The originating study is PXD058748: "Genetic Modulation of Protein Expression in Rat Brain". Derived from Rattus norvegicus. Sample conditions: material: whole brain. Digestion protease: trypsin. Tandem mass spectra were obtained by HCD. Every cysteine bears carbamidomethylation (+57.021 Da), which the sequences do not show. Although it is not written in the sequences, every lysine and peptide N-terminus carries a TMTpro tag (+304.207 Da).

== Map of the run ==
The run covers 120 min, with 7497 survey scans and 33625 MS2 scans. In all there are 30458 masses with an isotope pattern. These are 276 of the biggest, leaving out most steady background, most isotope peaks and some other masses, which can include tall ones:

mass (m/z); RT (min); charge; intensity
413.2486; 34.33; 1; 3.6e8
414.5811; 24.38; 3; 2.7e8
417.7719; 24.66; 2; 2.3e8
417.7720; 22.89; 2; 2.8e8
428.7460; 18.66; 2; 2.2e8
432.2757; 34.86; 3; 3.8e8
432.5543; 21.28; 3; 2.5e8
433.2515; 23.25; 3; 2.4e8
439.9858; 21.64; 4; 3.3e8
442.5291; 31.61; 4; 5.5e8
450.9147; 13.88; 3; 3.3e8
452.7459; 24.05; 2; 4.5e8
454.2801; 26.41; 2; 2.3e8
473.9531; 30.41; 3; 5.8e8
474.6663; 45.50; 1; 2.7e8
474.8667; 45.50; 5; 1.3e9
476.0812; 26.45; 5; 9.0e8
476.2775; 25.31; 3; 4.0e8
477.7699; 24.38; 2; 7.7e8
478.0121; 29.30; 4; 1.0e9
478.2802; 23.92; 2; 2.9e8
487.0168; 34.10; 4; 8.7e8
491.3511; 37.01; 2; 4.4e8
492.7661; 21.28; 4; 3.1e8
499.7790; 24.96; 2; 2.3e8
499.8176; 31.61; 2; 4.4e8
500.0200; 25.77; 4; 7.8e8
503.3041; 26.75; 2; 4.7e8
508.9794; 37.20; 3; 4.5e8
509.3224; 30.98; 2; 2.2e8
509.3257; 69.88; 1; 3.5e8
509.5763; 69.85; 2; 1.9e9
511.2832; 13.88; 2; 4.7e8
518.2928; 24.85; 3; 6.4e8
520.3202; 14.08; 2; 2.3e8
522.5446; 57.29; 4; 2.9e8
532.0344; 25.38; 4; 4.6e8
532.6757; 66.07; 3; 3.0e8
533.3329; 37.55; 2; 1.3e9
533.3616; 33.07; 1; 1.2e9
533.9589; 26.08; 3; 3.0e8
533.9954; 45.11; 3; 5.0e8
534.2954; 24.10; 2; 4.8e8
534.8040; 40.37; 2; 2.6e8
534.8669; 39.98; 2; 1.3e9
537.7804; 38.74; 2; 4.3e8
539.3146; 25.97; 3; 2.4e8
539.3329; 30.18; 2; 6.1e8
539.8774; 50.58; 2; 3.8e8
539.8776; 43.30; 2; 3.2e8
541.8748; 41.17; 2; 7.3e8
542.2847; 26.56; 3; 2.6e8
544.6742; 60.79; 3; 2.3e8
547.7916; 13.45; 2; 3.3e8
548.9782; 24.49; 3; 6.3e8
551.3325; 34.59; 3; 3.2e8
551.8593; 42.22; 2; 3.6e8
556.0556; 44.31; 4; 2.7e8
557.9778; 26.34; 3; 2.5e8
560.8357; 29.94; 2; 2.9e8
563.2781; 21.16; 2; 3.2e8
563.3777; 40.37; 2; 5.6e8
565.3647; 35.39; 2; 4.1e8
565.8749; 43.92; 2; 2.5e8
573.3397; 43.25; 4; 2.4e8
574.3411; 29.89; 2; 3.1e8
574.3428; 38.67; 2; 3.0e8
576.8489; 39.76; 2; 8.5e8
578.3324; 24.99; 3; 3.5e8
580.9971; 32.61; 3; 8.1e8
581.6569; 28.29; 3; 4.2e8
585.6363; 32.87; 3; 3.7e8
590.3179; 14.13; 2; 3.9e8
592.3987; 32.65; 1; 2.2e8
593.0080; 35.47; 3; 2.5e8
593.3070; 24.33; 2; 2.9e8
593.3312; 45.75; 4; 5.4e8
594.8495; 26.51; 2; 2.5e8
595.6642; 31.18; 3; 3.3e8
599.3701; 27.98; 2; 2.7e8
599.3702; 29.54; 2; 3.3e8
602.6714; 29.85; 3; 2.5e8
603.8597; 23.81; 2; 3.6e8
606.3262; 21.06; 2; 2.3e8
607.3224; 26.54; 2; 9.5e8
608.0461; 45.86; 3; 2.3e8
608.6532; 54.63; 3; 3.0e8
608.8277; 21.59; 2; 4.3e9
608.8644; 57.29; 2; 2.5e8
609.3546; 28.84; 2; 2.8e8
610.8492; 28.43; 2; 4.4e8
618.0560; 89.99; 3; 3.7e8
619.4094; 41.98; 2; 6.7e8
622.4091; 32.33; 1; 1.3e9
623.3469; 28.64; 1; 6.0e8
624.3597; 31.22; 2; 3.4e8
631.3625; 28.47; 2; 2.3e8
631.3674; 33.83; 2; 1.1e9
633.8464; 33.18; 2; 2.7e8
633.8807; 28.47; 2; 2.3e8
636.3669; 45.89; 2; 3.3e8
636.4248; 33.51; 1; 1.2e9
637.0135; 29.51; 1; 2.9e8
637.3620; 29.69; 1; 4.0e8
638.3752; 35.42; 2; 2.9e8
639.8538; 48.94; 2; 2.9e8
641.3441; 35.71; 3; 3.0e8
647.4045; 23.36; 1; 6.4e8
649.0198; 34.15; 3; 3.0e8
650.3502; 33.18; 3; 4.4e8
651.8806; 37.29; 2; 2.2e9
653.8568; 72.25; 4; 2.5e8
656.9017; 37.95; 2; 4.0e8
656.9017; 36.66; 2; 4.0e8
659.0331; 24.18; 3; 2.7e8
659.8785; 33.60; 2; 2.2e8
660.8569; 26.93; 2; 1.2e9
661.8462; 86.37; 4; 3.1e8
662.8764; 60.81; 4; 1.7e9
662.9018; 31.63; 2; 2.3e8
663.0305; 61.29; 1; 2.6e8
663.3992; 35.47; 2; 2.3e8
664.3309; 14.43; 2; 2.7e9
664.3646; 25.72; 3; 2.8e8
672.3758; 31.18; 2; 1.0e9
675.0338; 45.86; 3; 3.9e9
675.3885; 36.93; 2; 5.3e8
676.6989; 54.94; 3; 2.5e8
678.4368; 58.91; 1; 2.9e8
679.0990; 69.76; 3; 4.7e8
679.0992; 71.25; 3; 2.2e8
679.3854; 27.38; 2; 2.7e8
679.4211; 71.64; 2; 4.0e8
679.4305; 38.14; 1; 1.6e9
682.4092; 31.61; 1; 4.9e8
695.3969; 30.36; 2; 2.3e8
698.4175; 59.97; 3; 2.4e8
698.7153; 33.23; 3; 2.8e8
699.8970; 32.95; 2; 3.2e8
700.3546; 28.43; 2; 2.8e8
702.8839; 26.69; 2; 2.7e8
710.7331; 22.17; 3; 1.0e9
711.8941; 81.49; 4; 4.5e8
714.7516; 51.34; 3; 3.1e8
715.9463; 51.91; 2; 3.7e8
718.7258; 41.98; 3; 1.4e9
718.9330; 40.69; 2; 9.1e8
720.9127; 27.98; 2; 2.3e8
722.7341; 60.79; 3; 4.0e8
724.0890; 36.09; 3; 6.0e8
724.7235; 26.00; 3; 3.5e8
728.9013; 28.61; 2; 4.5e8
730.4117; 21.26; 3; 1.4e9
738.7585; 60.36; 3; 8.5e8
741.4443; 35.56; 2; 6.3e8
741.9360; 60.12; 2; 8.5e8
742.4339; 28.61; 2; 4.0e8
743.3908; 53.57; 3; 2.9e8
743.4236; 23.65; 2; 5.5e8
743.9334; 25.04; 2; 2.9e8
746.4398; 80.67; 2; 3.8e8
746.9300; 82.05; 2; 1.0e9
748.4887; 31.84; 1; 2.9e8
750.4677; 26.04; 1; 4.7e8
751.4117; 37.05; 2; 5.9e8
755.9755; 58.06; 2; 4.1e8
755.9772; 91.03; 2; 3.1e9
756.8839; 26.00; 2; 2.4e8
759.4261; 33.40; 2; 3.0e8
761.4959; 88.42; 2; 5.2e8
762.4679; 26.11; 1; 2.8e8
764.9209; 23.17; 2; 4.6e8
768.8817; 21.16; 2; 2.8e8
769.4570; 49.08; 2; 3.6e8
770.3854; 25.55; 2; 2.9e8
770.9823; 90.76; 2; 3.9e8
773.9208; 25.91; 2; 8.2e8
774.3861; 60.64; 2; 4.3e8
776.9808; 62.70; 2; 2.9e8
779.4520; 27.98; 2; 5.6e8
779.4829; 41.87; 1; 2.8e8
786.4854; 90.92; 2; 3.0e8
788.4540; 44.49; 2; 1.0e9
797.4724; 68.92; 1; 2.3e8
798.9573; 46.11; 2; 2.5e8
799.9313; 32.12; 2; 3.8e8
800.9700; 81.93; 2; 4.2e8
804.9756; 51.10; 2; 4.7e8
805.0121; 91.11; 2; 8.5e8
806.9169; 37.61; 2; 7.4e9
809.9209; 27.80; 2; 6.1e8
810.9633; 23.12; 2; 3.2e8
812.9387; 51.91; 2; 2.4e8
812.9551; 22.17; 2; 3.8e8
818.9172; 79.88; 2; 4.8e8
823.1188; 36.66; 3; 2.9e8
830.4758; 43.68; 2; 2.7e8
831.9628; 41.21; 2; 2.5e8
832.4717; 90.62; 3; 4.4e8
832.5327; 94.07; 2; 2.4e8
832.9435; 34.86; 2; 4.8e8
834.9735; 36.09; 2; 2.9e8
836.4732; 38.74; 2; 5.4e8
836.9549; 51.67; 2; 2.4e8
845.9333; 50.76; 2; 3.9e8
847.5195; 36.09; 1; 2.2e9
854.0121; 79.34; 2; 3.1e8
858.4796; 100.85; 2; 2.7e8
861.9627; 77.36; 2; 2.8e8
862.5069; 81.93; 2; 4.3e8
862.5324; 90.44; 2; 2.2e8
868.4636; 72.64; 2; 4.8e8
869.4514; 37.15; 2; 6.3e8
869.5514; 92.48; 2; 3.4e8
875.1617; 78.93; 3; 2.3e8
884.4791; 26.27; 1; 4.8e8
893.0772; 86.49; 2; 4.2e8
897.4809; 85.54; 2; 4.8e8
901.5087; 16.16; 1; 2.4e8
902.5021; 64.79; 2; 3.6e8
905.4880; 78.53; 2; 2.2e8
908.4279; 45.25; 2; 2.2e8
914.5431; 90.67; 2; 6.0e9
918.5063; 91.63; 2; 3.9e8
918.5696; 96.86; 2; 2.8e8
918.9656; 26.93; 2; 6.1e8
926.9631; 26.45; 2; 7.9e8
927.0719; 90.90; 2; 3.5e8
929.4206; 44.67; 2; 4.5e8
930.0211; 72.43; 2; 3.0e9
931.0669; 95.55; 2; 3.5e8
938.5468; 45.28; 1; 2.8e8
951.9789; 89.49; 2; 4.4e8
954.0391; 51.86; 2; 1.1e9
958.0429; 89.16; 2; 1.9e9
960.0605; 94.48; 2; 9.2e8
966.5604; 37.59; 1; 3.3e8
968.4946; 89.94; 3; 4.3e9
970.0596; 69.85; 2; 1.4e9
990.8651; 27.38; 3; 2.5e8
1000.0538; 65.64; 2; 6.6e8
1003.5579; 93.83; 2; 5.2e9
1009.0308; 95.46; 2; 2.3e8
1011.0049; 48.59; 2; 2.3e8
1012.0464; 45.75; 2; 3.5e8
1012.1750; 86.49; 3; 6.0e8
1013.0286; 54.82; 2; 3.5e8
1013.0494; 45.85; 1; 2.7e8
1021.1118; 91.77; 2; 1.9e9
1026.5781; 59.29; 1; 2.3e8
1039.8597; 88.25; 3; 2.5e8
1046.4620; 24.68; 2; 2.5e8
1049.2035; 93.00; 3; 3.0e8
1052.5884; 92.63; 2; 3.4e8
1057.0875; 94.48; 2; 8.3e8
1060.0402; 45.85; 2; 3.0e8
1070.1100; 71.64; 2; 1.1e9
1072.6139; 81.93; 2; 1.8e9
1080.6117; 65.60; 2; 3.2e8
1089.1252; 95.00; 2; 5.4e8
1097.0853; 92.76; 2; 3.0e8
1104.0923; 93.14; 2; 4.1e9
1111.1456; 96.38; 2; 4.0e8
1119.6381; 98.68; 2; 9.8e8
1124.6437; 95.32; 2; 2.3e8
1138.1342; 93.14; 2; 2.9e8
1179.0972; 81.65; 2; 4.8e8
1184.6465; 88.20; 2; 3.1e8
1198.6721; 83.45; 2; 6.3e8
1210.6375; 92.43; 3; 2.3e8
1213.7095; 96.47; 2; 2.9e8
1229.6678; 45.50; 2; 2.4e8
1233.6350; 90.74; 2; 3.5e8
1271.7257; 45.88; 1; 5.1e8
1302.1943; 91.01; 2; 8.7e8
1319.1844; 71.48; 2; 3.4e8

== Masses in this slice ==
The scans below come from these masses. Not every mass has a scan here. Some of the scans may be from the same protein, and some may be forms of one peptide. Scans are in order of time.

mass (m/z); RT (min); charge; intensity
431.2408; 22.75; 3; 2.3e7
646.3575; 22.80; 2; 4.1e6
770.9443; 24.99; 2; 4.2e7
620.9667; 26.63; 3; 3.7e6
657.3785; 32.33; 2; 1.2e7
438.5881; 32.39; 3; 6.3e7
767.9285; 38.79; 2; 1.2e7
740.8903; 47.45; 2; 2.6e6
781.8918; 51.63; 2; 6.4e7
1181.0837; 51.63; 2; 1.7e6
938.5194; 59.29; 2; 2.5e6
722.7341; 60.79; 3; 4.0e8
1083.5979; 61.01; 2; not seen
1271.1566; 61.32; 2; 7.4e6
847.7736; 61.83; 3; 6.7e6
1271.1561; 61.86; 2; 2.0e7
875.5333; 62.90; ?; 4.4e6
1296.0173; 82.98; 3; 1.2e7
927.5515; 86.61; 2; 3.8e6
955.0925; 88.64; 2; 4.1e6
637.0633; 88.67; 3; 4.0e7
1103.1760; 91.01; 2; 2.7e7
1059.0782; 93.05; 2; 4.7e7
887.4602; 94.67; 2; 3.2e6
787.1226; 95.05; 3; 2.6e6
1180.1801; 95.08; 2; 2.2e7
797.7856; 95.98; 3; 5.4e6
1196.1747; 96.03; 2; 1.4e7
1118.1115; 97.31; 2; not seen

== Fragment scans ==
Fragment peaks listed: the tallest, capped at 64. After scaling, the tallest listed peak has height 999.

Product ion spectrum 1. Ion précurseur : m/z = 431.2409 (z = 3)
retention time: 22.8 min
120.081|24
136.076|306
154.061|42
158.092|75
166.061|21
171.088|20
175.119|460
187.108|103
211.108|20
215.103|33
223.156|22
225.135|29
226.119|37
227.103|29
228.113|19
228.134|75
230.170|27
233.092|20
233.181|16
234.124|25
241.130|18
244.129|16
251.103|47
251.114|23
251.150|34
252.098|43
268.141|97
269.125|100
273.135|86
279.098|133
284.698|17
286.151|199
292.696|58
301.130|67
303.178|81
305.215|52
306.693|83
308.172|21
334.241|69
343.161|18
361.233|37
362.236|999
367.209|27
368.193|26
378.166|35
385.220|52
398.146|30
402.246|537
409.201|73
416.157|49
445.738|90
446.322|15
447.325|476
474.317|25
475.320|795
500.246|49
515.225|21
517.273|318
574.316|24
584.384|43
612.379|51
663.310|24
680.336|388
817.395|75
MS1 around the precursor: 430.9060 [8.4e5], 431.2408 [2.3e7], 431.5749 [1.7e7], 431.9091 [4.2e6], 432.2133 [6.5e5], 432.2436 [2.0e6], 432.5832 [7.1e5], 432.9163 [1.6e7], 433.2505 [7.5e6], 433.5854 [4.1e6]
Call: GLHYDVQR (99%)
Source protein: 5'-nucleotidase domain containing 3 (Nt5dc3, D3ZAI6)
Assignments: 175.119 is y1 | 303.178 is y2 | 402.246 is y3 | 517.273 is y4 | 680.336 is y5 | 817.395 is y6 | 409.201 is y6++ | 273.135 is y6+++ | 362.236 is b1 | 475.320 is b2 | 612.379 is b3 | 306.693 is b3++ | 445.738 is b5++ | 158.092 is y1-NH3 | 286.151 is y2-NH3 | 385.220 is y3-NH3 | 500.246 is y4-NH3 | 663.310 is y5-NH3 | 334.241 is a1 | 447.325 is a2 | 584.384 is a3 | 187.108 is internal-DV-CO | 215.103 is internal-DV | 223.156 is internal-LH-CO | 228.134 is internal-VQ | 251.103 is internal-YD-CO | 251.150 is internal-LH | 279.098 is internal-YD | 301.130 is internal-HY | 343.161 is internal-DVQ | 378.166 is internal-YDV | 416.157 is internal-HYD | 515.225 is internal-HYDV | 136.076 is Imm-Y | 305.215 is whole tag

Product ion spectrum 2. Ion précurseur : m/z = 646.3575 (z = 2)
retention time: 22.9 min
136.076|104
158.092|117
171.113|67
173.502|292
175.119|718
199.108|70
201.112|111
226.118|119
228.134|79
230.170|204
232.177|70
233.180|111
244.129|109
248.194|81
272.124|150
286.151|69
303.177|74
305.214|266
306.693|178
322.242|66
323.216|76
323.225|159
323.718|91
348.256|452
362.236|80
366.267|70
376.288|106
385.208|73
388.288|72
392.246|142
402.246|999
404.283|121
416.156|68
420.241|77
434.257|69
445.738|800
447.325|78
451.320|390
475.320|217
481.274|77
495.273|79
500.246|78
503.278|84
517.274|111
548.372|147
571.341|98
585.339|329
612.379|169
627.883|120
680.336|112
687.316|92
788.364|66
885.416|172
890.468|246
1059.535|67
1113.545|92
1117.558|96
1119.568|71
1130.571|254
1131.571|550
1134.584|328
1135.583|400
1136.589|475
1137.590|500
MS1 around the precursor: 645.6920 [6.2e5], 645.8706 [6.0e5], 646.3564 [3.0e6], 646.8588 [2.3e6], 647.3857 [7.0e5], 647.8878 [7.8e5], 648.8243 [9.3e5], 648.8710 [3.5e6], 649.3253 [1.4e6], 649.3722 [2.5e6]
The same neutral mass as scan 1, at another charge and at about the same time. Recurring here: that scan's b2, b3, b5++, y1, y2, y3, y4 and y5.
Call: GLHYDVQR (99%)
Source protein: 5'-nucleotidase domain containing 3 (Nt5dc3, D3ZAI6)
Assignments: 175.119 is y1 | 303.177 is y2 | 402.246 is y3 | 517.274 is y4 | 680.336 is y5 | 362.236 is b1 | 475.320 is b2 | 612.379 is b3 | 890.468 is b5 | 445.738 is b5++ | 495.273 is b6++ | 158.092 is y1-NH3 | 286.151 is y2-NH3 | 500.246 is y4-NH3 | 447.325 is a2 | 416.156 is internal-HYD | 136.076 is Imm-Y | 305.214 is whole tag

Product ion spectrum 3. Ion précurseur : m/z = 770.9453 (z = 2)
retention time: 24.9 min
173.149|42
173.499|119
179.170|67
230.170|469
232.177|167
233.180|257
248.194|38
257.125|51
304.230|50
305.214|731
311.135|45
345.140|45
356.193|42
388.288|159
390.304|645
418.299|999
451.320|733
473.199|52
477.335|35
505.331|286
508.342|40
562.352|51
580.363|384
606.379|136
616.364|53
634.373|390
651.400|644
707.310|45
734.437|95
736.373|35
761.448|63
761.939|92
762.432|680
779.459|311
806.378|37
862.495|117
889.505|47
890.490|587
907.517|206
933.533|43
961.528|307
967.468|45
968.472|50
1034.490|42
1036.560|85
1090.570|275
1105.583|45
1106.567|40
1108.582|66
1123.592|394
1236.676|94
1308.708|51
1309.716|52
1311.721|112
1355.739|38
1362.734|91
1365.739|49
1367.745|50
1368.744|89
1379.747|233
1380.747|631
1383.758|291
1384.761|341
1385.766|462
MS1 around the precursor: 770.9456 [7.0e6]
Call: ISEQQAEK (99%)
Source protein: Mitochondrial adenyl nucleotide antiporter SLC25A25 (Slc25a25, Q8K3P6)
Assignments: 451.320 is y1 | 580.363 is y2 | 651.400 is y3 | 779.459 is y4 | 907.517 is y5 | 1036.560 is y6 | 1123.592 is y7 | 418.299 is b1 | 505.331 is b2 | 634.373 is b3 | 762.432 is b4 | 890.490 is b5 | 961.528 is b6 | 1090.570 is b7 | 562.352 is y2-H2O | 761.448 is y4-H2O | 889.505 is y5-H2O | 1105.583 is y7-H2O | 1106.567 is y7-NH3 | 616.364 is b3-H2O | 390.304 is a1 | 477.335 is a2 | 606.379 is a3 | 734.437 is a4 | 862.495 is a5 | 933.533 is a6 | 761.939 is precursor-H2O++ | 257.125 is internal-QQ | 345.140 is internal-SEQ | 473.199 is internal-SEQQ | 305.214 is whole tag

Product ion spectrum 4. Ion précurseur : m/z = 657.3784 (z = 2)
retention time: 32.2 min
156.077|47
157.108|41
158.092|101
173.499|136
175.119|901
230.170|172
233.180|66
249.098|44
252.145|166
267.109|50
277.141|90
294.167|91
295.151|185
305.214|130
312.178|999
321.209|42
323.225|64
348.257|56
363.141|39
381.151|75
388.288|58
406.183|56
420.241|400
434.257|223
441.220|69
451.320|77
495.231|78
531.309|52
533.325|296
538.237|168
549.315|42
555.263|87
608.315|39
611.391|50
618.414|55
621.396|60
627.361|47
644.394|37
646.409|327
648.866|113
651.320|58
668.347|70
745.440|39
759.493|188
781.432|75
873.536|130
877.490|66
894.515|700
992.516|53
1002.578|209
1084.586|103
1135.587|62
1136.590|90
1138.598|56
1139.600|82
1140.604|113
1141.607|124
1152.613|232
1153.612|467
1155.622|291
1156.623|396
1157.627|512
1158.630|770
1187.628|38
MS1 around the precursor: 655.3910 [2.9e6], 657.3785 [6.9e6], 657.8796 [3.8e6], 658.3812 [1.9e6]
Call: DLLINEHR (99%)
Source protein: 5'-nucleotidase domain containing 3 (Nt5dc3, D3ZAI6)
Assignments: 175.119 is y1 | 312.178 is y2 | 441.220 is y3 | 555.263 is y4 | 668.347 is y5 | 781.432 is y6 | 894.515 is y7 | 420.241 is b1 | 533.325 is b2 | 646.409 is b3 | 759.493 is b4 | 873.536 is b5 | 1002.578 is b6 | 157.108 is y1-H2O | 158.092 is y1-NH3 | 294.167 is y2-H2O | 295.151 is y2-NH3 | 538.237 is y4-NH3 | 651.320 is y5-NH3 | 877.490 is y7-NH3 | 618.414 is a3 | 648.866 is precursor-NH3++ | 249.098 is internal-EH-H2O | 267.109 is internal-EH | 363.141 is internal-NEH-H2O | 381.151 is internal-NEH | 305.214 is whole tag

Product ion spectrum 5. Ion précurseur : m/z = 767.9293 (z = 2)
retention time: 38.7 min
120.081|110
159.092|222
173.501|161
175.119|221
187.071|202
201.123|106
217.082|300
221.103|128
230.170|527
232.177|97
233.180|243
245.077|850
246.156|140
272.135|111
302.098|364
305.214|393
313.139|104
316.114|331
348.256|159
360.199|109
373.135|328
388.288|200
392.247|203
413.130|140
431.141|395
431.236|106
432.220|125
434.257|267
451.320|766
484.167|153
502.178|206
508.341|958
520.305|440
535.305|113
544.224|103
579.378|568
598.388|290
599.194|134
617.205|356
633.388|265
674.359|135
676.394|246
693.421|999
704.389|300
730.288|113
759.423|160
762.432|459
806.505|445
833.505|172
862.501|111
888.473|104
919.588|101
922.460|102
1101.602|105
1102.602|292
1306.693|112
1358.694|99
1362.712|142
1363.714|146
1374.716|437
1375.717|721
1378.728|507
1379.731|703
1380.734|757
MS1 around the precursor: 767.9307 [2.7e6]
Call: ETLNVGSVAAGGR (90%)
Source protein: histidine--tRNA ligase (Hars2, F1M9C9)
Assignments: 175.119 is y1 | 360.199 is y4 | 431.236 is y5 | 674.359 is y8 | 1101.602 is y12 | 434.257 is b1 | 535.305 is b2 | 762.432 is b4 | 272.135 is y3-NH3 | 759.423 is precursor-NH3++ | 305.214 is whole tag

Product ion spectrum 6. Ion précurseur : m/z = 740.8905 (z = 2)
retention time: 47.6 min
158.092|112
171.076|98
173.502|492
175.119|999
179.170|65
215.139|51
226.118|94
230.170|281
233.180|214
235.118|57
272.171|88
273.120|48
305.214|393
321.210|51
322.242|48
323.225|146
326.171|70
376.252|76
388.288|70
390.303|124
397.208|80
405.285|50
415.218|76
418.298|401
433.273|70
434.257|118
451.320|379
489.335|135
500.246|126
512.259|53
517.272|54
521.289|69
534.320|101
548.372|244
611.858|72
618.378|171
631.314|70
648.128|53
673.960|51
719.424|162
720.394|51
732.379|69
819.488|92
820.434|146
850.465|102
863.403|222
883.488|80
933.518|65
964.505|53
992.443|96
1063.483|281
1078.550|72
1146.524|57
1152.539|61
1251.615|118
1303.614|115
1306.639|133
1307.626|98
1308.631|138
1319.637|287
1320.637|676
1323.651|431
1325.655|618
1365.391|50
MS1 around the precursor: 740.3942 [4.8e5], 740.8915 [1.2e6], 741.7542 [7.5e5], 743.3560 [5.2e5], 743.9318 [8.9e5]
Call: LAETMNNIDR (99%)
Source protein: Formin-binding protein 1-like (Fnbp1l, Q2HWF0)
Assignments: 175.119 is y1 | 517.272 is y4 | 631.314 is y5 | 863.403 is y7 | 992.443 is y8 | 1063.483 is y9 | 418.298 is b1 | 489.335 is b2 | 618.378 is b3 | 719.424 is b4 | 850.465 is b5 | 964.505 is b6 | 1078.550 is b7 | 158.092 is y1-NH3 | 273.120 is y2-NH3 | 500.246 is y4-NH3 | 390.303 is a1 | 732.379 is precursor-NH3++ | 305.214 is whole tag

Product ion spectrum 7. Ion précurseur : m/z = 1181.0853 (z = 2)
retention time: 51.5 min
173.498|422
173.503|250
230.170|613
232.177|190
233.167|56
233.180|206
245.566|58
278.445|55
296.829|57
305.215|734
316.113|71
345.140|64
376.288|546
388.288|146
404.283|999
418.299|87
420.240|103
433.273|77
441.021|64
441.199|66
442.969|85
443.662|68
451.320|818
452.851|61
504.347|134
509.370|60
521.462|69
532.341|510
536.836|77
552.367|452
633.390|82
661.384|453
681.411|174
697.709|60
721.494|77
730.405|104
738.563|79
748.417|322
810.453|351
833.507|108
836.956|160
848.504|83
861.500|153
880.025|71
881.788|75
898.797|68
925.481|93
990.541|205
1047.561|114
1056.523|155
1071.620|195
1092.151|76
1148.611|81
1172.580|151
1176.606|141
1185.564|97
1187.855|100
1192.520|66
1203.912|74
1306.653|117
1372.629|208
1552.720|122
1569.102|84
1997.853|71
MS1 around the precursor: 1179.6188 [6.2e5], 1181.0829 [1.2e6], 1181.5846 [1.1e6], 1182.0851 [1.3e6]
Call: VQESLEGEEMDEETK (99%)
Source protein: Zinc finger FYVE domain-containing protein 1 (Zfyve1, D4A3T4)
Assignments: 451.320 is y1 | 552.367 is y2 | 681.411 is y3 | 810.453 is y4 | 925.481 is y5 | 1056.523 is y6 | 1185.564 is y7 | 404.283 is b1 | 532.341 is b2 | 661.384 is b3 | 748.417 is b4 | 861.500 is b5 | 990.541 is b6 | 1047.561 is b7 | 1176.606 is b8 | 730.405 is b4-H2O | 376.288 is a1 | 504.347 is a2 | 633.390 is a3 | 833.507 is a5 | 1148.611 is a8 | 1172.580 is precursor-NH3++ | 316.113 is internal-EGE | 345.140 is internal-QES | 305.215 is whole tag

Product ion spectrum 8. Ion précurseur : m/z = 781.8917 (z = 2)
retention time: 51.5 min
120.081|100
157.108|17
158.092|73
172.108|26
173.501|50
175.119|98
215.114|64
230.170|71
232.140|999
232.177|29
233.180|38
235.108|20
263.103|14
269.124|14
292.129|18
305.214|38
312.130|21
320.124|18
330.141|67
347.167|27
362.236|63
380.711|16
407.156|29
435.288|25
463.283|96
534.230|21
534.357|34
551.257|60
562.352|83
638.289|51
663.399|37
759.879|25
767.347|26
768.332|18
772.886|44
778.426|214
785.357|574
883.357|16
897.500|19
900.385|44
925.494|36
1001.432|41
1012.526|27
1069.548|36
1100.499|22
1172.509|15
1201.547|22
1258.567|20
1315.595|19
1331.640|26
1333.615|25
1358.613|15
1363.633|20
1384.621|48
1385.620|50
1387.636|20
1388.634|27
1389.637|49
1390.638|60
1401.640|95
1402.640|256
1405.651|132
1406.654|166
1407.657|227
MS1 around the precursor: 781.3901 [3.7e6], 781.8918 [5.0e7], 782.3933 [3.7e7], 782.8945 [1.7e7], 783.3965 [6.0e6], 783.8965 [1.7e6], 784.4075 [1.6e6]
Call: GTVTDFSGFDGR (99%)
Source protein: Annexin A5 (Anxa5, P14668)
Assignments: 175.119 is y1 | 232.140 is y2 | 347.167 is y3 | 551.257 is y5 | 638.289 is y6 | 785.357 is y7 | 900.385 is y8 | 1001.432 is y9 | 1100.499 is y10 | 1201.547 is y11 | 362.236 is b1 | 463.283 is b2 | 562.352 is b3 | 663.399 is b4 | 778.426 is b5 | 925.494 is b6 | 1012.526 is b7 | 1069.548 is b8 | 1331.640 is b10 | 157.108 is y1-H2O | 158.092 is y1-NH3 | 215.114 is y2-NH3 | 330.141 is y3-NH3 | 534.230 is y5-NH3 | 767.347 is y7-H2O | 768.332 is y7-NH3 | 883.357 is y8-NH3 | 435.288 is a2 | 534.357 is a3 | 897.500 is a6 | 772.886 is precursor-H2O++ | 235.108 is internal-FS | 263.103 is internal-DF | 292.129 is internal-FSG | 320.124 is internal-GFD | 407.156 is internal-DFSG | 120.081 is Imm-F | 305.214 is whole tag

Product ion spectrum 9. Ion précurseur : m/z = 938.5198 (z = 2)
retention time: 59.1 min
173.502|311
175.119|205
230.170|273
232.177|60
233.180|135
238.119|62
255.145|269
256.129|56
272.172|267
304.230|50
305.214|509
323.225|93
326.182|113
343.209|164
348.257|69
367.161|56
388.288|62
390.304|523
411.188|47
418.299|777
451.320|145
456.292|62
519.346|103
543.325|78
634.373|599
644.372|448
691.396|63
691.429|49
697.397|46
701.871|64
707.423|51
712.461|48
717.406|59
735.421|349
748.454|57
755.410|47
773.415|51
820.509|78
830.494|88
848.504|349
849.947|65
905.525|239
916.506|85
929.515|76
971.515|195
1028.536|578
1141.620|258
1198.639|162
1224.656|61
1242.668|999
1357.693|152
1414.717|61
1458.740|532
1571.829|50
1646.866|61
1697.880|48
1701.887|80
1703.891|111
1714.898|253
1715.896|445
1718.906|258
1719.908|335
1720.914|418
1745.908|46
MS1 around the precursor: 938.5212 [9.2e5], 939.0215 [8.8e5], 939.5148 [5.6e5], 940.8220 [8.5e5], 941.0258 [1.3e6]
Call: ITDTIGPTETSIAPR (99%)
Source protein: non-specific serine/threonine protein kinase (Bmp2k, A0A8I6GK59)
Assignments: 175.119 is y1 | 272.172 is y2 | 343.209 is y3 | 456.292 is y4 | 543.325 is y5 | 644.372 is y6 | 773.415 is y7 | 971.515 is y9 | 1028.536 is y10 | 1141.620 is y11 | 1242.668 is y12 | 1357.693 is y13 | 1458.740 is y14 | 418.299 is b1 | 519.346 is b2 | 634.373 is b3 | 735.421 is b4 | 848.504 is b5 | 905.525 is b6 | 255.145 is y2-NH3 | 326.182 is y3-NH3 | 755.410 is y7-H2O | 1224.656 is y12-H2O | 717.406 is b4-H2O | 830.494 is b5-H2O | 390.304 is a1 | 707.423 is a4 | 820.509 is a5 | 929.515 is precursor-H2O++ | 238.119 is internal-GPT-H2O | 256.129 is internal-GPT | 305.214 is whole tag

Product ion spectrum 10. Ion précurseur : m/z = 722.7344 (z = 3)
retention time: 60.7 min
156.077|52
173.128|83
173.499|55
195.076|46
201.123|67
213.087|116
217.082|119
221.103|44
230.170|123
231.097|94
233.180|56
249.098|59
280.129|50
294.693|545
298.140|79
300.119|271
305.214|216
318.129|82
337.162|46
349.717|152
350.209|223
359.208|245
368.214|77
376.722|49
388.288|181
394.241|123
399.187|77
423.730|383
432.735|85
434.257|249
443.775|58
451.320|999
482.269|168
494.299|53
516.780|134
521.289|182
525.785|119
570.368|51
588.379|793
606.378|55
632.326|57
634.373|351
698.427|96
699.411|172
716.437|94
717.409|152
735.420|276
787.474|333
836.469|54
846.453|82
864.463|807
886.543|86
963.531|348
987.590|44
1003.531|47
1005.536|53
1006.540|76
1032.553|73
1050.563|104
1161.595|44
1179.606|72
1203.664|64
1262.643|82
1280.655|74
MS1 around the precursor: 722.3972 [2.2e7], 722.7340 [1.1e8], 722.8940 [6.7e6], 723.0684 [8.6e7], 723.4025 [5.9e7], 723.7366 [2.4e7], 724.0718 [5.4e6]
Call: ESLTEVSETVAQHK (99%)
Source protein: Reticulon-4 (Rtn4, Q9JK11)
Assignments: 451.320 is y1 | 588.379 is y2 | 294.693 is y2++ | 716.437 is y3 | 787.474 is y4 | 394.241 is y4++ | 886.543 is y5 | 443.775 is y5++ | 987.590 is y6 | 494.299 is y6++ | 1203.664 is y8 | 434.257 is b1 | 521.289 is b2 | 634.373 is b3 | 735.420 is b4 | 864.463 is b5 | 963.531 is b6 | 1050.563 is b7 | 1179.606 is b8 | 1280.655 is b9 | 570.368 is y2-H2O | 698.427 is y3-H2O | 699.411 is y3-NH3 | 350.209 is y3-NH3++ | 717.409 is b4-H2O | 846.453 is b5-H2O | 1032.553 is b7-H2O | 1161.595 is b8-H2O | 1262.643 is b9-H2O | 606.378 is a3 | 836.469 is a5 | 173.128 is internal-SL-CO | 201.123 is internal-SL | 213.087 is internal-TE-H2O | 217.082 is internal-SE | 231.097 is internal-TE | 300.119 is internal-SET-H2O | 318.129 is internal-SET | 337.162 is internal-AQH | 305.214 is whole tag

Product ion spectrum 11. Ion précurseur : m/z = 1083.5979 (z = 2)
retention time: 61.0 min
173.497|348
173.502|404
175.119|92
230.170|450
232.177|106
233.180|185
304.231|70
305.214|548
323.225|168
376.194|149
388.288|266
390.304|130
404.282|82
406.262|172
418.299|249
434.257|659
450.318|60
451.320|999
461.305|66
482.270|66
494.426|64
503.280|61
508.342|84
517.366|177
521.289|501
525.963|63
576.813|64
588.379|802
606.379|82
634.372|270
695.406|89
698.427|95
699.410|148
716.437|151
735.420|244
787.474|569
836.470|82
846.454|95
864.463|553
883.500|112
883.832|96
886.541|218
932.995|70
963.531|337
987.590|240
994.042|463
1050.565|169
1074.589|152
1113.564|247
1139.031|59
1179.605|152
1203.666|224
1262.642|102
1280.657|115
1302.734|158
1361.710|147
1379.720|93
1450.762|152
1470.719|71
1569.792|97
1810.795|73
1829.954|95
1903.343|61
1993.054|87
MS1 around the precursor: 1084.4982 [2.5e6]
Same neutral mass as scan 10, at another charge and at about the same time. Shared peaks include scan 10's b9, y1, y2, y3, y4, y5, y6 and y8.
Call: ESLTEVSETVAQHK (99%)
Source protein: Reticulon-4 (Rtn4, Q9JK11)
Assignments: 451.320 is y1 | 588.379 is y2 | 716.437 is y3 | 787.474 is y4 | 886.541 is y5 | 987.590 is y6 | 1203.666 is y8 | 1302.734 is y9 | 434.257 is b1 | 521.289 is b2 | 634.372 is b3 | 735.420 is b4 | 864.463 is b5 | 963.531 is b6 | 1050.565 is b7 | 1179.605 is b8 | 1280.657 is b9 | 1379.720 is b10 | 1450.762 is b11 | 698.427 is y3-H2O | 699.410 is y3-NH3 | 503.280 is b2-H2O | 846.454 is b5-H2O | 1262.642 is b9-H2O | 1361.710 is b10-H2O | 406.262 is a1 | 606.379 is a3 | 836.470 is a5 | 1074.589 is precursor-H2O++ | 305.214 is whole tag

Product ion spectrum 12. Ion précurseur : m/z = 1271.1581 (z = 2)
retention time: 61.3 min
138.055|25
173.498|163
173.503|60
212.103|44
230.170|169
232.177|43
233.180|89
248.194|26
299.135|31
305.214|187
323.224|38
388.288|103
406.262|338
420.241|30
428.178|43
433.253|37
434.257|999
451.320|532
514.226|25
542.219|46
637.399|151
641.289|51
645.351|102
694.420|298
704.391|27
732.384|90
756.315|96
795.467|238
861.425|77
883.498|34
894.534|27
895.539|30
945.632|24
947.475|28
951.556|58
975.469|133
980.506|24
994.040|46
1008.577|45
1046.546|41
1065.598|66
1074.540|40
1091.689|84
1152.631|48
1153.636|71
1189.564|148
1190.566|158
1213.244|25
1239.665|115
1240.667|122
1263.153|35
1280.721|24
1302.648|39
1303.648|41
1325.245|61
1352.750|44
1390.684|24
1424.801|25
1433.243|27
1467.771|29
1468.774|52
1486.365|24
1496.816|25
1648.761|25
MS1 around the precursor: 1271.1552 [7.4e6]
Call: EPNSENVDISSGGGVTGWK (99%)
Source protein: small monomeric GTPase (Rab10, M0R717)
Assignments: 451.320 is y1 | 637.399 is y2 | 694.420 is y3 | 795.467 is y4 | 894.534 is y5 | 951.556 is y6 | 1008.577 is y7 | 1065.598 is y8 | 1152.631 is y9 | 1239.665 is y10 | 1352.750 is y11 | 1467.771 is y12 | 434.257 is b1 | 645.351 is b3 | 732.384 is b4 | 861.425 is b5 | 975.469 is b6 | 1074.540 is b7 | 1189.564 is b8 | 1302.648 is b9 | 406.262 is a1 | 704.391 is a4 | 947.475 is a6 | 1046.546 is a7 | 212.103 is internal-PN | 299.135 is internal-PNS | 428.178 is internal-PNSE | 542.219 is internal-PNSEN | 641.289 is internal-PNSENV | 305.214 is whole tag | 895.539 is y5 13C | 1190.566 is b8 13C | 1240.667 is y10 13C | 1303.648 is b9 13C

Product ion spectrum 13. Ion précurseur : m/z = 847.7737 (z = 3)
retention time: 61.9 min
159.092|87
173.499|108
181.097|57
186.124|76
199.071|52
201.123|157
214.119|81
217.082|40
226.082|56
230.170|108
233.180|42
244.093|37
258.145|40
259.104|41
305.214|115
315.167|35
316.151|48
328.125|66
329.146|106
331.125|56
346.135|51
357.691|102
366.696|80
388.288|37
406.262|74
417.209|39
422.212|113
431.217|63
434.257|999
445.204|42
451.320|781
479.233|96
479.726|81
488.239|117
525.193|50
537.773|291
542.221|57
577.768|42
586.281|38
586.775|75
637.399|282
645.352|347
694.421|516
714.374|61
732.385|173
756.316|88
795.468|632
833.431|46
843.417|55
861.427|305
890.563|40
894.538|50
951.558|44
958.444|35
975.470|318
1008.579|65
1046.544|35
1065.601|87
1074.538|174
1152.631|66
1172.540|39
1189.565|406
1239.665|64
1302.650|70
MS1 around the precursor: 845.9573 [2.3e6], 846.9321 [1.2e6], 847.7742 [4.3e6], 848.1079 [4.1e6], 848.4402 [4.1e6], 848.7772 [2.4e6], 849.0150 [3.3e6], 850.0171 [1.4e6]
The same neutral mass as scan 12, in a different charge state. Shared peaks include that scan's y3, y4, y5, y6, y7, y8, y9 and y10.
Call: EPNSENVDISSGGGVTGWK (99%)
Source protein: small monomeric GTPase (Rab10, M0R717)
Assignments: 451.320 is y1 | 637.399 is y2 | 694.421 is y3 | 795.468 is y4 | 894.538 is y5 | 951.558 is y6 | 1008.579 is y7 | 1065.601 is y8 | 1152.631 is y9 | 1239.665 is y10 | 434.257 is b1 | 645.352 is b3 | 732.385 is b4 | 861.427 is b5 | 975.470 is b6 | 1074.538 is b7 | 1189.565 is b8 | 1302.650 is b9 | 714.374 is b4-H2O | 843.417 is b5-H2O | 958.444 is b6-NH3 | 1172.540 is b8-NH3 | 406.262 is a1 | 833.431 is a5 | 1046.544 is a7 | 186.124 is internal-NV-CO | 199.071 is internal-SE-H2O | 201.123 is internal-IS | 214.119 is internal-NV | 217.082 is internal-SE | 226.082 is internal-EN-H2O | 244.093 is internal-EN | 258.145 is internal-GVT | 259.104 is internal-SGGG | 315.167 is internal-GGVT | 316.151 is internal-DIS | 329.146 is internal-NVD | 331.125 is internal-NSE | 542.221 is internal-PNSEN | 159.092 is Imm-W | 305.214 is whole tag

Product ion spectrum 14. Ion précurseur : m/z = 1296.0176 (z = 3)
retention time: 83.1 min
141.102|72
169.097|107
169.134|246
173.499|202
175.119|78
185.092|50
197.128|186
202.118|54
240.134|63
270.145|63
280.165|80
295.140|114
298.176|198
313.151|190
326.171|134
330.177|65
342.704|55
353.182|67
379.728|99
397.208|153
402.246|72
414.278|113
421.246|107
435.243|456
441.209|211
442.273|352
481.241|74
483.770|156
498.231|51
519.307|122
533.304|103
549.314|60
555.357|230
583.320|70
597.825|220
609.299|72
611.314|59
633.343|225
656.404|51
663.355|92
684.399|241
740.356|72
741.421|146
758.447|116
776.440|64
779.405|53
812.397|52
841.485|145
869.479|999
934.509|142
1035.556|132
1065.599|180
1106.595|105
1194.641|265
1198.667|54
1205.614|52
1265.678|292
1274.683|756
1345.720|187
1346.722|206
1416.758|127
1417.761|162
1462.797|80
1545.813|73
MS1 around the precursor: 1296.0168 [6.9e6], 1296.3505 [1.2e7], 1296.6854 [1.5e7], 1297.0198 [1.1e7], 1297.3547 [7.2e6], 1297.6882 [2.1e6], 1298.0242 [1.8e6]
Call: HLEGQPVEAPVTPAPSQQGLEAAPAATGTLNFGGIR (99%)
Source protein: V-type proton ATPase subunit a (Atp6v0a1, A0ABK0LQM6)
Assignments: 175.119 is y1 | 402.246 is y4 | 549.314 is y5 | 663.355 is y6 | 776.440 is y7 | 934.509 is y9 | 1035.556 is y10 | 1106.595 is y11 | 1274.683 is y13 | 1345.720 is y14 | 1416.758 is y15 | 1545.813 is y16 | 442.273 is b1 | 555.357 is b2 | 684.399 is b3 | 342.704 is b3++ | 741.421 is b4 | 869.479 is b5 | 435.243 is b5++ | 483.770 is b6++ | 1065.599 is b7 | 533.304 is b7++ | 1194.641 is b8 | 597.825 is b8++ | 1265.678 is b9 | 633.343 is b9++ | 414.278 is a1 | 656.404 is a3 | 841.485 is a5 | 141.102 is internal-AP-CO | 169.097 is internal-AP | 169.134 is internal-PV-CO | 185.092 is internal-PS | 197.128 is internal-PV | 240.134 is internal-AAP | 270.145 is internal-TPA | 280.165 is internal-PVT-H2O | 295.140 is internal-PSQ-H2O | 298.176 is internal-PVT | 313.151 is internal-PSQ | 326.171 is internal-PVE | 353.182 is internal-PAPS | 397.208 is internal-PVEA | 441.209 is internal-PSQQ | 481.241 is internal-PAPSQ | 498.231 is internal-PSQQG | 609.299 is internal-PAPSQQ | 611.314 is internal-PSQQGL | 1346.722 is y14 13C | 1417.761 is y15 13C

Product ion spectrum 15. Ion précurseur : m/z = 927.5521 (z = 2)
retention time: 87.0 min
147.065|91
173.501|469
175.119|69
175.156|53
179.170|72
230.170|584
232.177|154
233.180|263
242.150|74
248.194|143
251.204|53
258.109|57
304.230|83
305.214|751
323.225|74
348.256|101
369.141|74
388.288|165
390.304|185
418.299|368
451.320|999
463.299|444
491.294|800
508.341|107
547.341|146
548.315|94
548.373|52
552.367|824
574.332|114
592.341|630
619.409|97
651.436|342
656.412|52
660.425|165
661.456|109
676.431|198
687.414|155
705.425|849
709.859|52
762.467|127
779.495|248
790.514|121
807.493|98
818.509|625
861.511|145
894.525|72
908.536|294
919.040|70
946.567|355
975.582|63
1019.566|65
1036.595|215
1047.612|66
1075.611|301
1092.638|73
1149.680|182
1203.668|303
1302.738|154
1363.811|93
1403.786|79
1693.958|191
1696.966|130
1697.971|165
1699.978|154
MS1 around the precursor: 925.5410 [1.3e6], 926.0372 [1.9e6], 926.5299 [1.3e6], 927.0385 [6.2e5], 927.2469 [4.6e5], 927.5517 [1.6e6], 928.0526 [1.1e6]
Call: WTLLQEQVTK (99%)
Source protein: Sortilin-related VPS10 domain containing receptor 2 (Sorcs2, D3ZW09)
Assignments: 451.320 is y1 | 552.367 is y2 | 651.436 is y3 | 779.495 is y4 | 908.536 is y5 | 1036.595 is y6 | 1149.680 is y7 | 1363.811 is y9 | 491.294 is b1 | 592.341 is b2 | 705.425 is b3 | 818.509 is b4 | 946.567 is b5 | 1075.611 is b6 | 1203.668 is b7 | 1302.738 is b8 | 1403.786 is b9 | 762.467 is y4-NH3 | 1019.566 is y6-NH3 | 574.332 is b2-H2O | 687.414 is b3-H2O | 463.299 is a1 | 790.514 is a4 | 1047.612 is a6 | 919.040 is precursor-NH3++ | 242.150 is internal-LQ | 258.109 is internal-QE | 305.214 is whole tag

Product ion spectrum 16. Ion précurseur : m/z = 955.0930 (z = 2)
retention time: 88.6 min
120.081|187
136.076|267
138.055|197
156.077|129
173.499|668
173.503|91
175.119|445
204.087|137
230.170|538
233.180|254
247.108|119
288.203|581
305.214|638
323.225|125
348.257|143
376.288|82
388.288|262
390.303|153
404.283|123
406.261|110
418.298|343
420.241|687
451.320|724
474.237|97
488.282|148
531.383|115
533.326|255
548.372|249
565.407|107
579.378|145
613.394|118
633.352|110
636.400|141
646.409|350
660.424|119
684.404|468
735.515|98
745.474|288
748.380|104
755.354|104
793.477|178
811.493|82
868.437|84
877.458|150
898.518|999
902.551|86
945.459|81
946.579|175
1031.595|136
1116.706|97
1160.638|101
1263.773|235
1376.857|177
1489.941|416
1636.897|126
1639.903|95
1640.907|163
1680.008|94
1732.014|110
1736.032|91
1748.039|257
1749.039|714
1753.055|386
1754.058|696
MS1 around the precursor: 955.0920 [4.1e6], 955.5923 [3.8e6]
Call: DLLFKPVAELR (99%)
Source protein: ATP-dependent 6-phosphofructokinase, platelet type (Pfkp, P47860)
Assignments: 175.119 is y1 | 288.203 is y2 | 488.282 is y4 | 684.404 is y6 | 1116.706 is y7 | 1263.773 is y8 | 1376.857 is y9 | 1489.941 is y10 | 745.474 is y10++ | 420.241 is b1 | 533.326 is b2 | 646.409 is b3 | 793.477 is b4 | 613.394 is b5++ | 811.493 is b9++ | 946.579 is precursor-NH3++ | 120.081 is Imm-F | 305.214 is whole tag

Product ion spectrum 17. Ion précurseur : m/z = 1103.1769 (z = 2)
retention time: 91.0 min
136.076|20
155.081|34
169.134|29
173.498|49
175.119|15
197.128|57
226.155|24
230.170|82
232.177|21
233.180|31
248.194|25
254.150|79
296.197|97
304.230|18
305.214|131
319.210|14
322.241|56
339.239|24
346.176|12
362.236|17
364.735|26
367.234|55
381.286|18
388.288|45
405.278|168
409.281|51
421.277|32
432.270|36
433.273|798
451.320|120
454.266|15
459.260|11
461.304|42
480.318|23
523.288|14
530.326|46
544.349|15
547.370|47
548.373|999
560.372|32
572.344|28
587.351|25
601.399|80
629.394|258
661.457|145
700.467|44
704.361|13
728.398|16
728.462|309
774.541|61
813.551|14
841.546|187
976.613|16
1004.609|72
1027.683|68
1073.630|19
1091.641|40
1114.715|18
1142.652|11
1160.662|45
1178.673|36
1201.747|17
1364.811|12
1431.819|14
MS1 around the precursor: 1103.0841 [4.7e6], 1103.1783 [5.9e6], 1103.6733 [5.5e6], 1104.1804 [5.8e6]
Call: QPVVIYSSPGVLLPK (99%)
Source protein: Carnitine O-acetyltransferase (Crat, Q704S8)
Assignments: 451.320 is y1 | 548.373 is y2 | 661.457 is y3 | 774.541 is y4 | 1027.683 is y7 | 1114.715 is y8 | 1201.747 is y9 | 1364.811 is y10 | 433.273 is b1 | 530.326 is b2 | 629.394 is b3 | 728.462 is b4 | 841.546 is b5 | 1004.609 is b6 | 1091.641 is b7 | 1178.673 is b8 | 1431.819 is b11 | 1073.630 is b7-H2O | 1160.662 is b8-H2O | 405.278 is a1 | 601.399 is a3 | 700.467 is a4 | 813.551 is a5 | 976.613 is a6 | 155.081 is internal-PG | 169.134 is internal-PV-CO | 197.128 is internal-PV | 254.150 is internal-PGV | 296.197 is internal-PVV | 367.234 is internal-PGVL | 409.281 is internal-PVVI | 480.318 is internal-PGVLL | 572.344 is internal-PVVIY | 136.076 is Imm-Y | 305.214 is whole tag

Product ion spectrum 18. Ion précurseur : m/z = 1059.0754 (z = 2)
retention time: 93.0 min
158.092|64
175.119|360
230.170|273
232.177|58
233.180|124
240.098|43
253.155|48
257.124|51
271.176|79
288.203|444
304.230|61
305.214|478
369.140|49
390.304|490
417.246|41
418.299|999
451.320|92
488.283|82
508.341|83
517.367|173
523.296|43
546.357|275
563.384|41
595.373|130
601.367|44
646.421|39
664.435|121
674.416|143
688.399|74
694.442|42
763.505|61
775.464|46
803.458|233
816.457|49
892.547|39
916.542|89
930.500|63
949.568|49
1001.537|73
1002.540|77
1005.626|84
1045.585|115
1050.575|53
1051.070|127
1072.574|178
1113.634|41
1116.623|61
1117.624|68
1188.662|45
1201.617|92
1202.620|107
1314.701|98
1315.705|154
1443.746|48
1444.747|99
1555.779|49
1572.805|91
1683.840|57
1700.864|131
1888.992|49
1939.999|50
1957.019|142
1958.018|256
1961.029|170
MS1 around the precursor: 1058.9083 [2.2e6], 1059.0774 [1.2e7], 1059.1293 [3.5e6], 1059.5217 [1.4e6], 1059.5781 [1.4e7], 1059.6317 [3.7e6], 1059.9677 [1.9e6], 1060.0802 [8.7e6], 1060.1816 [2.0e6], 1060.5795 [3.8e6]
Call: LQQELEAANQSLAELR (99%)
Source protein: GRIP1-associated protein 1 (Gripap1, Q9JHZ4)
Assignments: 175.119 is y1 | 288.203 is y2 | 417.246 is y3 | 488.283 is y4 | 601.367 is y5 | 688.399 is y6 | 816.457 is y7 | 930.500 is y8 | 1001.537 is y9 | 1072.574 is y10 | 1201.617 is y11 | 1314.701 is y12 | 1443.746 is y13 | 418.299 is b1 | 546.357 is b2 | 674.416 is b3 | 803.458 is b4 | 916.542 is b5 | 1045.585 is b6 | 1116.623 is b7 | 158.092 is y1-NH3 | 271.176 is y2-NH3 | 390.304 is a1 | 646.421 is a3 | 775.464 is a4 | 1050.575 is precursor-NH3++ | 257.124 is internal-QQ | 305.214 is whole tag | 1002.540 is y9 13C | 1051.070 is precursor-NH3++ 13C | 1117.624 is b7 13C | 1202.620 is y11 13C | 1315.705 is y12 13C

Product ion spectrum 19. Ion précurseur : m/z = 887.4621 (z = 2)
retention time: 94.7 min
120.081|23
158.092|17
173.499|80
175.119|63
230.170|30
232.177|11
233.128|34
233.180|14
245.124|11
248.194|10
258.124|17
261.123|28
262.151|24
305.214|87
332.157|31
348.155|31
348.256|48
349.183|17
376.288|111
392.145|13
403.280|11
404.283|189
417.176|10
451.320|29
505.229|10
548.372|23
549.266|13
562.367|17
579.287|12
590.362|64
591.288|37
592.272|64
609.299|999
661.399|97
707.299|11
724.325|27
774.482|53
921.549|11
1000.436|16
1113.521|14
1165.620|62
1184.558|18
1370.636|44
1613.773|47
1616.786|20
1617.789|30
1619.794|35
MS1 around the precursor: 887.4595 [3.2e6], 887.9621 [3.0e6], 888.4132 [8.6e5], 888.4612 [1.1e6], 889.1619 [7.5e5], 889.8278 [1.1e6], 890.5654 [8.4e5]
Call: VWALFEDPYSSR (99%)
Source protein: Voltage-gated potassium channel KCNC3 (Kcnc3, Q01956)
Assignments: 175.119 is y1 | 262.151 is y2 | 349.183 is y3 | 609.299 is y5 | 724.325 is y6 | 1000.436 is y8 | 1113.521 is y9 | 1184.558 is y10 | 1370.636 is y11 | 404.283 is b1 | 590.362 is b2 | 661.399 is b3 | 774.482 is b4 | 921.549 is b5 | 1165.620 is b7 | 158.092 is y1-NH3 | 245.124 is y2-NH3 | 332.157 is y3-NH3 | 591.288 is y5-H2O | 592.272 is y5-NH3 | 707.299 is y6-NH3 | 376.288 is a1 | 562.367 is a2 | 233.128 is internal-PY-CO | 258.124 is internal-WA | 261.123 is internal-PY | 348.155 is internal-PYS | 392.145 is internal-FED | 505.229 is internal-LFED | 120.081 is Imm-F | 305.214 is whole tag

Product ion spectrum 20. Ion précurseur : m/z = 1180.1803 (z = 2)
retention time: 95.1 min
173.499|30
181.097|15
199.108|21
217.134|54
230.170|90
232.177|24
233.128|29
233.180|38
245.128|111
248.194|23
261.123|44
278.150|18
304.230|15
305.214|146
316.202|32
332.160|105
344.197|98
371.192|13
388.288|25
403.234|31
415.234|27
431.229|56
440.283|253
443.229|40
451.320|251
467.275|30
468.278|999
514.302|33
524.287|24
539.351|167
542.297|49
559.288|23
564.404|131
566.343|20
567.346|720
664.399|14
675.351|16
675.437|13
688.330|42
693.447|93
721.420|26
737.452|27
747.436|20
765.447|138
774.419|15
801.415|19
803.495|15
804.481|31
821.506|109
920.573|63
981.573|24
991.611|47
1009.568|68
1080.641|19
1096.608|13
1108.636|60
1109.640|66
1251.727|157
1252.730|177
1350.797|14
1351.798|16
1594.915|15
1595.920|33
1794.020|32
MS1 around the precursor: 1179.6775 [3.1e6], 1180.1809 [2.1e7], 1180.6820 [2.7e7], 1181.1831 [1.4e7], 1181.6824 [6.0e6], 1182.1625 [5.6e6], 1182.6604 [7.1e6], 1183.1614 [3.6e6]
Call: YVPTPFVPYAVQELK (99%)
Source protein: RCG40012, isoform CRA_a (Pgm2l1, A6I6M0)
Assignments: 451.320 is y1 | 564.404 is y2 | 693.447 is y3 | 821.506 is y4 | 920.573 is y5 | 991.611 is y6 | 1251.727 is y8 | 1350.797 is y9 | 1594.915 is y11 | 468.278 is b1 | 567.346 is b2 | 664.399 is b3 | 765.447 is b4 | 1009.568 is b6 | 1108.636 is b7 | 675.437 is y3-H2O | 803.495 is y4-H2O | 804.481 is y4-NH3 | 747.436 is b4-H2O | 440.283 is a1 | 539.351 is a2 | 737.452 is a4 | 981.573 is a6 | 1080.641 is a7 | 181.097 is internal-PT-H2O | 199.108 is internal-PT | 217.134 is internal-PF-CO | 233.128 is internal-PY-CO | 245.128 is internal-PF | 261.123 is internal-PY | 332.160 is internal-PYA | 344.197 is internal-PFV | 371.192 is internal-QEL | 431.229 is internal-VPYA | 443.229 is internal-PTPF | 542.297 is internal-PTPFV | 559.288 is internal-PYAVQ | 675.351 is internal-PFVPYA | 688.330 is internal-PYAVQE | 305.214 is whole tag | 1109.640 is b7 13C | 1252.730 is y8 13C | 1351.798 is y9 13C

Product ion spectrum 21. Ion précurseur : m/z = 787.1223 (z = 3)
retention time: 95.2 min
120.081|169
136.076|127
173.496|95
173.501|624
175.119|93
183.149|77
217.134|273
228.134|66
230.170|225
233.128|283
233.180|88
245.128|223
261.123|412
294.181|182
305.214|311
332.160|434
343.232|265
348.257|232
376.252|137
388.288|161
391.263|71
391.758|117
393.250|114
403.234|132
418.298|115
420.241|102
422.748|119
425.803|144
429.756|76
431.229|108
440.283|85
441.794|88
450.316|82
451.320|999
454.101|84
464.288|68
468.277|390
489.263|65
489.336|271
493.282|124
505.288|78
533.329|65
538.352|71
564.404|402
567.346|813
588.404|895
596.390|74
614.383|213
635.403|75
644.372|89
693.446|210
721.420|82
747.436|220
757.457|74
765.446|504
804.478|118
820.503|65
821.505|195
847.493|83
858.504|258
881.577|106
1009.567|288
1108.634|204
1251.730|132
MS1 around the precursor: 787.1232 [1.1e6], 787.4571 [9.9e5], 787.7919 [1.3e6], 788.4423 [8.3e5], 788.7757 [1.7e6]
The same neutral mass as scan 20, in a different charge state and at about the same time. The peaks in common include that scan's b4, b6, b7, y1, y2, y3, y4 and y8.
Call: YVPTPFVPYAVQELK (99%)
Source protein: RCG40012, isoform CRA_a (Pgm2l1, A6I6M0)
Assignments: 451.320 is y1 | 564.404 is y2 | 693.446 is y3 | 821.505 is y4 | 1251.730 is y8 | 468.277 is b1 | 567.346 is b2 | 765.446 is b4 | 1009.567 is b6 | 1108.634 is b7 | 804.478 is y4-NH3 | 747.436 is b4-H2O | 440.283 is a1 | 332.160 is internal-PYA | 431.229 is internal-VPYA | 120.081 is Imm-F | 136.076 is Imm-Y | 305.214 is whole tag

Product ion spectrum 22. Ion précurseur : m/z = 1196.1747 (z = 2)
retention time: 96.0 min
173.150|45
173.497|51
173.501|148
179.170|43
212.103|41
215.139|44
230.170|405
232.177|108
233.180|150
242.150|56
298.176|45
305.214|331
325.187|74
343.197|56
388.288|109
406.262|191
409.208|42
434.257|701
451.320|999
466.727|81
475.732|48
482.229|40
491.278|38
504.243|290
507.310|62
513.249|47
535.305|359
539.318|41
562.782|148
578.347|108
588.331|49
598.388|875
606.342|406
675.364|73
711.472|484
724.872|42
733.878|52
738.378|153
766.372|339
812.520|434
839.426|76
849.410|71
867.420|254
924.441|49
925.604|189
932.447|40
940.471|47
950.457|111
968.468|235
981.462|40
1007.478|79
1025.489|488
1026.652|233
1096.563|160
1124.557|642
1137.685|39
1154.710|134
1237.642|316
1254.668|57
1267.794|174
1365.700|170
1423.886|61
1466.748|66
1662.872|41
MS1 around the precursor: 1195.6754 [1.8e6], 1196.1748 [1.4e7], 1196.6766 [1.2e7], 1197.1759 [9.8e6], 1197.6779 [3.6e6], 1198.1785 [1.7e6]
Call: ETACTTGVLQTLTLFK (99%)
Source protein: Aspartyl aminopeptidase (Dnpep, A6JW17)
Assignments: 451.320 is y1 | 598.388 is y2 | 711.472 is y3 | 812.520 is y4 | 925.604 is y5 | 1026.652 is y6 | 1154.710 is y7 | 1267.794 is y8 | 1423.886 is y10 | 434.257 is b1 | 535.305 is b2 | 606.342 is b3 | 766.372 is b4 | 867.420 is b5 | 968.468 is b6 | 1025.489 is b7 | 1124.557 is b8 | 1237.642 is b9 | 1365.700 is b10 | 1466.748 is b11 | 1137.685 is y7-NH3 | 588.331 is b3-H2O | 849.410 is b5-H2O | 950.457 is b6-H2O | 1007.478 is b7-H2O | 1662.872 is b13-H2O | 406.262 is a1 | 507.310 is a2 | 578.347 is a3 | 738.378 is a4 | 839.426 is a5 | 940.471 is a6 | 1096.563 is a8 | 215.139 is internal-TL | 242.150 is internal-LQ | 325.187 is internal-LQT-H2O | 343.197 is internal-LQT | 305.214 is whole tag

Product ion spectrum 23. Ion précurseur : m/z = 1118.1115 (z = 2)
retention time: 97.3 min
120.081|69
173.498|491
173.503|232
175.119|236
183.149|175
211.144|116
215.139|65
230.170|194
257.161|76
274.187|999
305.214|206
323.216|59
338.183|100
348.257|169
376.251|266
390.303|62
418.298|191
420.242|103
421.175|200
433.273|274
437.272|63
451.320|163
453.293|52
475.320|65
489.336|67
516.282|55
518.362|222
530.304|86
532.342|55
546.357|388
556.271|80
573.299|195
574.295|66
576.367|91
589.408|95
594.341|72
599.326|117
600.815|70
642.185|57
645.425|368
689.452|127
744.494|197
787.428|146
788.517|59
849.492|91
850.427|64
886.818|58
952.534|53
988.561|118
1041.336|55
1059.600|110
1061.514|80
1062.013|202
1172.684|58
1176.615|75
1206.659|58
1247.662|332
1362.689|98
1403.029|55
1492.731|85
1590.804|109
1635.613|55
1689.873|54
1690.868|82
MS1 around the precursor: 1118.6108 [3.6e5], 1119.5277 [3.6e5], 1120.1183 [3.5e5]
Call: AGLVVEDALFETLPSDVR (99%)
Source protein: Volume-regulated anion channel subunit LRRC8C (Lrrc8c, Q498T9)
Assignments: 175.119 is y1 | 274.187 is y2 | 573.299 is y5 | 787.428 is y7 | 1176.615 is y10 | 1247.662 is y11 | 1362.689 is y12 | 1590.804 is y14 | 1689.873 is y15 | 376.251 is b1 | 433.273 is b2 | 546.357 is b3 | 645.425 is b4 | 744.494 is b5 | 988.561 is b7 | 1059.600 is b8 | 1172.684 is b9 | 257.161 is y2-NH3 | 556.271 is y5-NH3 | 348.257 is a1 | 518.362 is a3 | 183.149 is internal-LP-CO | 211.144 is internal-LP | 215.139 is internal-TL | 120.081 is Imm-F | 305.214 is whole tag | 1690.868 is y15 13C

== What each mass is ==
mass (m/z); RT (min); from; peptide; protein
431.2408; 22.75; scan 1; GLHYDVQR; Nt5dc3
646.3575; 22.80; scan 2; GLHYDVQR; Nt5dc3
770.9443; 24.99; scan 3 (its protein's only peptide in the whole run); ISEQQAEK; Slc25a25 (rests on one peptide)
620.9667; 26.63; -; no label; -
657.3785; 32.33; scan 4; DLLINEHR; Nt5dc3
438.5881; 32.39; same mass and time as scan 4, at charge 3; DLLINEHR; Nt5dc3
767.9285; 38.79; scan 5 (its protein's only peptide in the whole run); ETLNVGSVAAGGR; Hars2 (rests on one peptide)
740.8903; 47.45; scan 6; LAETMNNIDR; Fnbp1l
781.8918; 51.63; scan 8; GTVTDFSGFDGR; Anxa5
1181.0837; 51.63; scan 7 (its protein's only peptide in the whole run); VQESLEGEEMDEETK; Zfyve1 (rests on one peptide)
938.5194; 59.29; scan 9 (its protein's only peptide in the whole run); ITDTIGPTETSIAPR; Bmp2k (rests on one peptide)
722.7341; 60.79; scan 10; ESLTEVSETVAQHK; Rtn4
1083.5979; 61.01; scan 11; ESLTEVSETVAQHK; Rtn4
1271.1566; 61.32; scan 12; EPNSENVDISSGGGVTGWK; Rab10
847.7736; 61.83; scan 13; EPNSENVDISSGGGVTGWK; Rab10
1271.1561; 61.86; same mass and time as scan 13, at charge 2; EPNSENVDISSGGGVTGWK; Rab10
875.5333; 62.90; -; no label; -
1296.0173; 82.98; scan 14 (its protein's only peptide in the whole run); HLEGQPVEAPVTPAPSQQGLEAAPAATGTLNFGGIR; Atp6v0a1 (rests on one peptide)
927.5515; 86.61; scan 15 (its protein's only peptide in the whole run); WTLLQEQVTK; Sorcs2 (rests on one peptide)
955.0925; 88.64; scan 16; DLLFKPVAELR; Pfkp
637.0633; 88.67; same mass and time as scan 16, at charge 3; DLLFKPVAELR; Pfkp
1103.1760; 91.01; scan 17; QPVVIYSSPGVLLPK; Crat
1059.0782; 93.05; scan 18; LQQELEAANQSLAELR; Gripap1
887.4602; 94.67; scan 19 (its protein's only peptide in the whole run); VWALFEDPYSSR; Kcnc3 (rests on one peptide)
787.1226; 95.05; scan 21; YVPTPFVPYAVQELK; Pgm2l1
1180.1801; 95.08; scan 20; YVPTPFVPYAVQELK; Pgm2l1
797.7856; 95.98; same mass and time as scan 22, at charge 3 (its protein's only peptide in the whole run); ETACTTGVLQTLTLFK; Dnpep (rests on one peptide)
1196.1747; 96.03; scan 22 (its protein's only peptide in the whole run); ETACTTGVLQTLTLFK; Dnpep (rests on one peptide)
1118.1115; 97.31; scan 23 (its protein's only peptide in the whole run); AGLVVEDALFETLPSDVR; Lrrc8c (rests on one peptide)

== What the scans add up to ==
- Scans 1, 2 and 4: 2 peptides of 5'-nucleotidase domain containing 3 (Nt5dc3, D3ZAI6). These scans cover residues 122-129 and 147-154 of its 546 residues.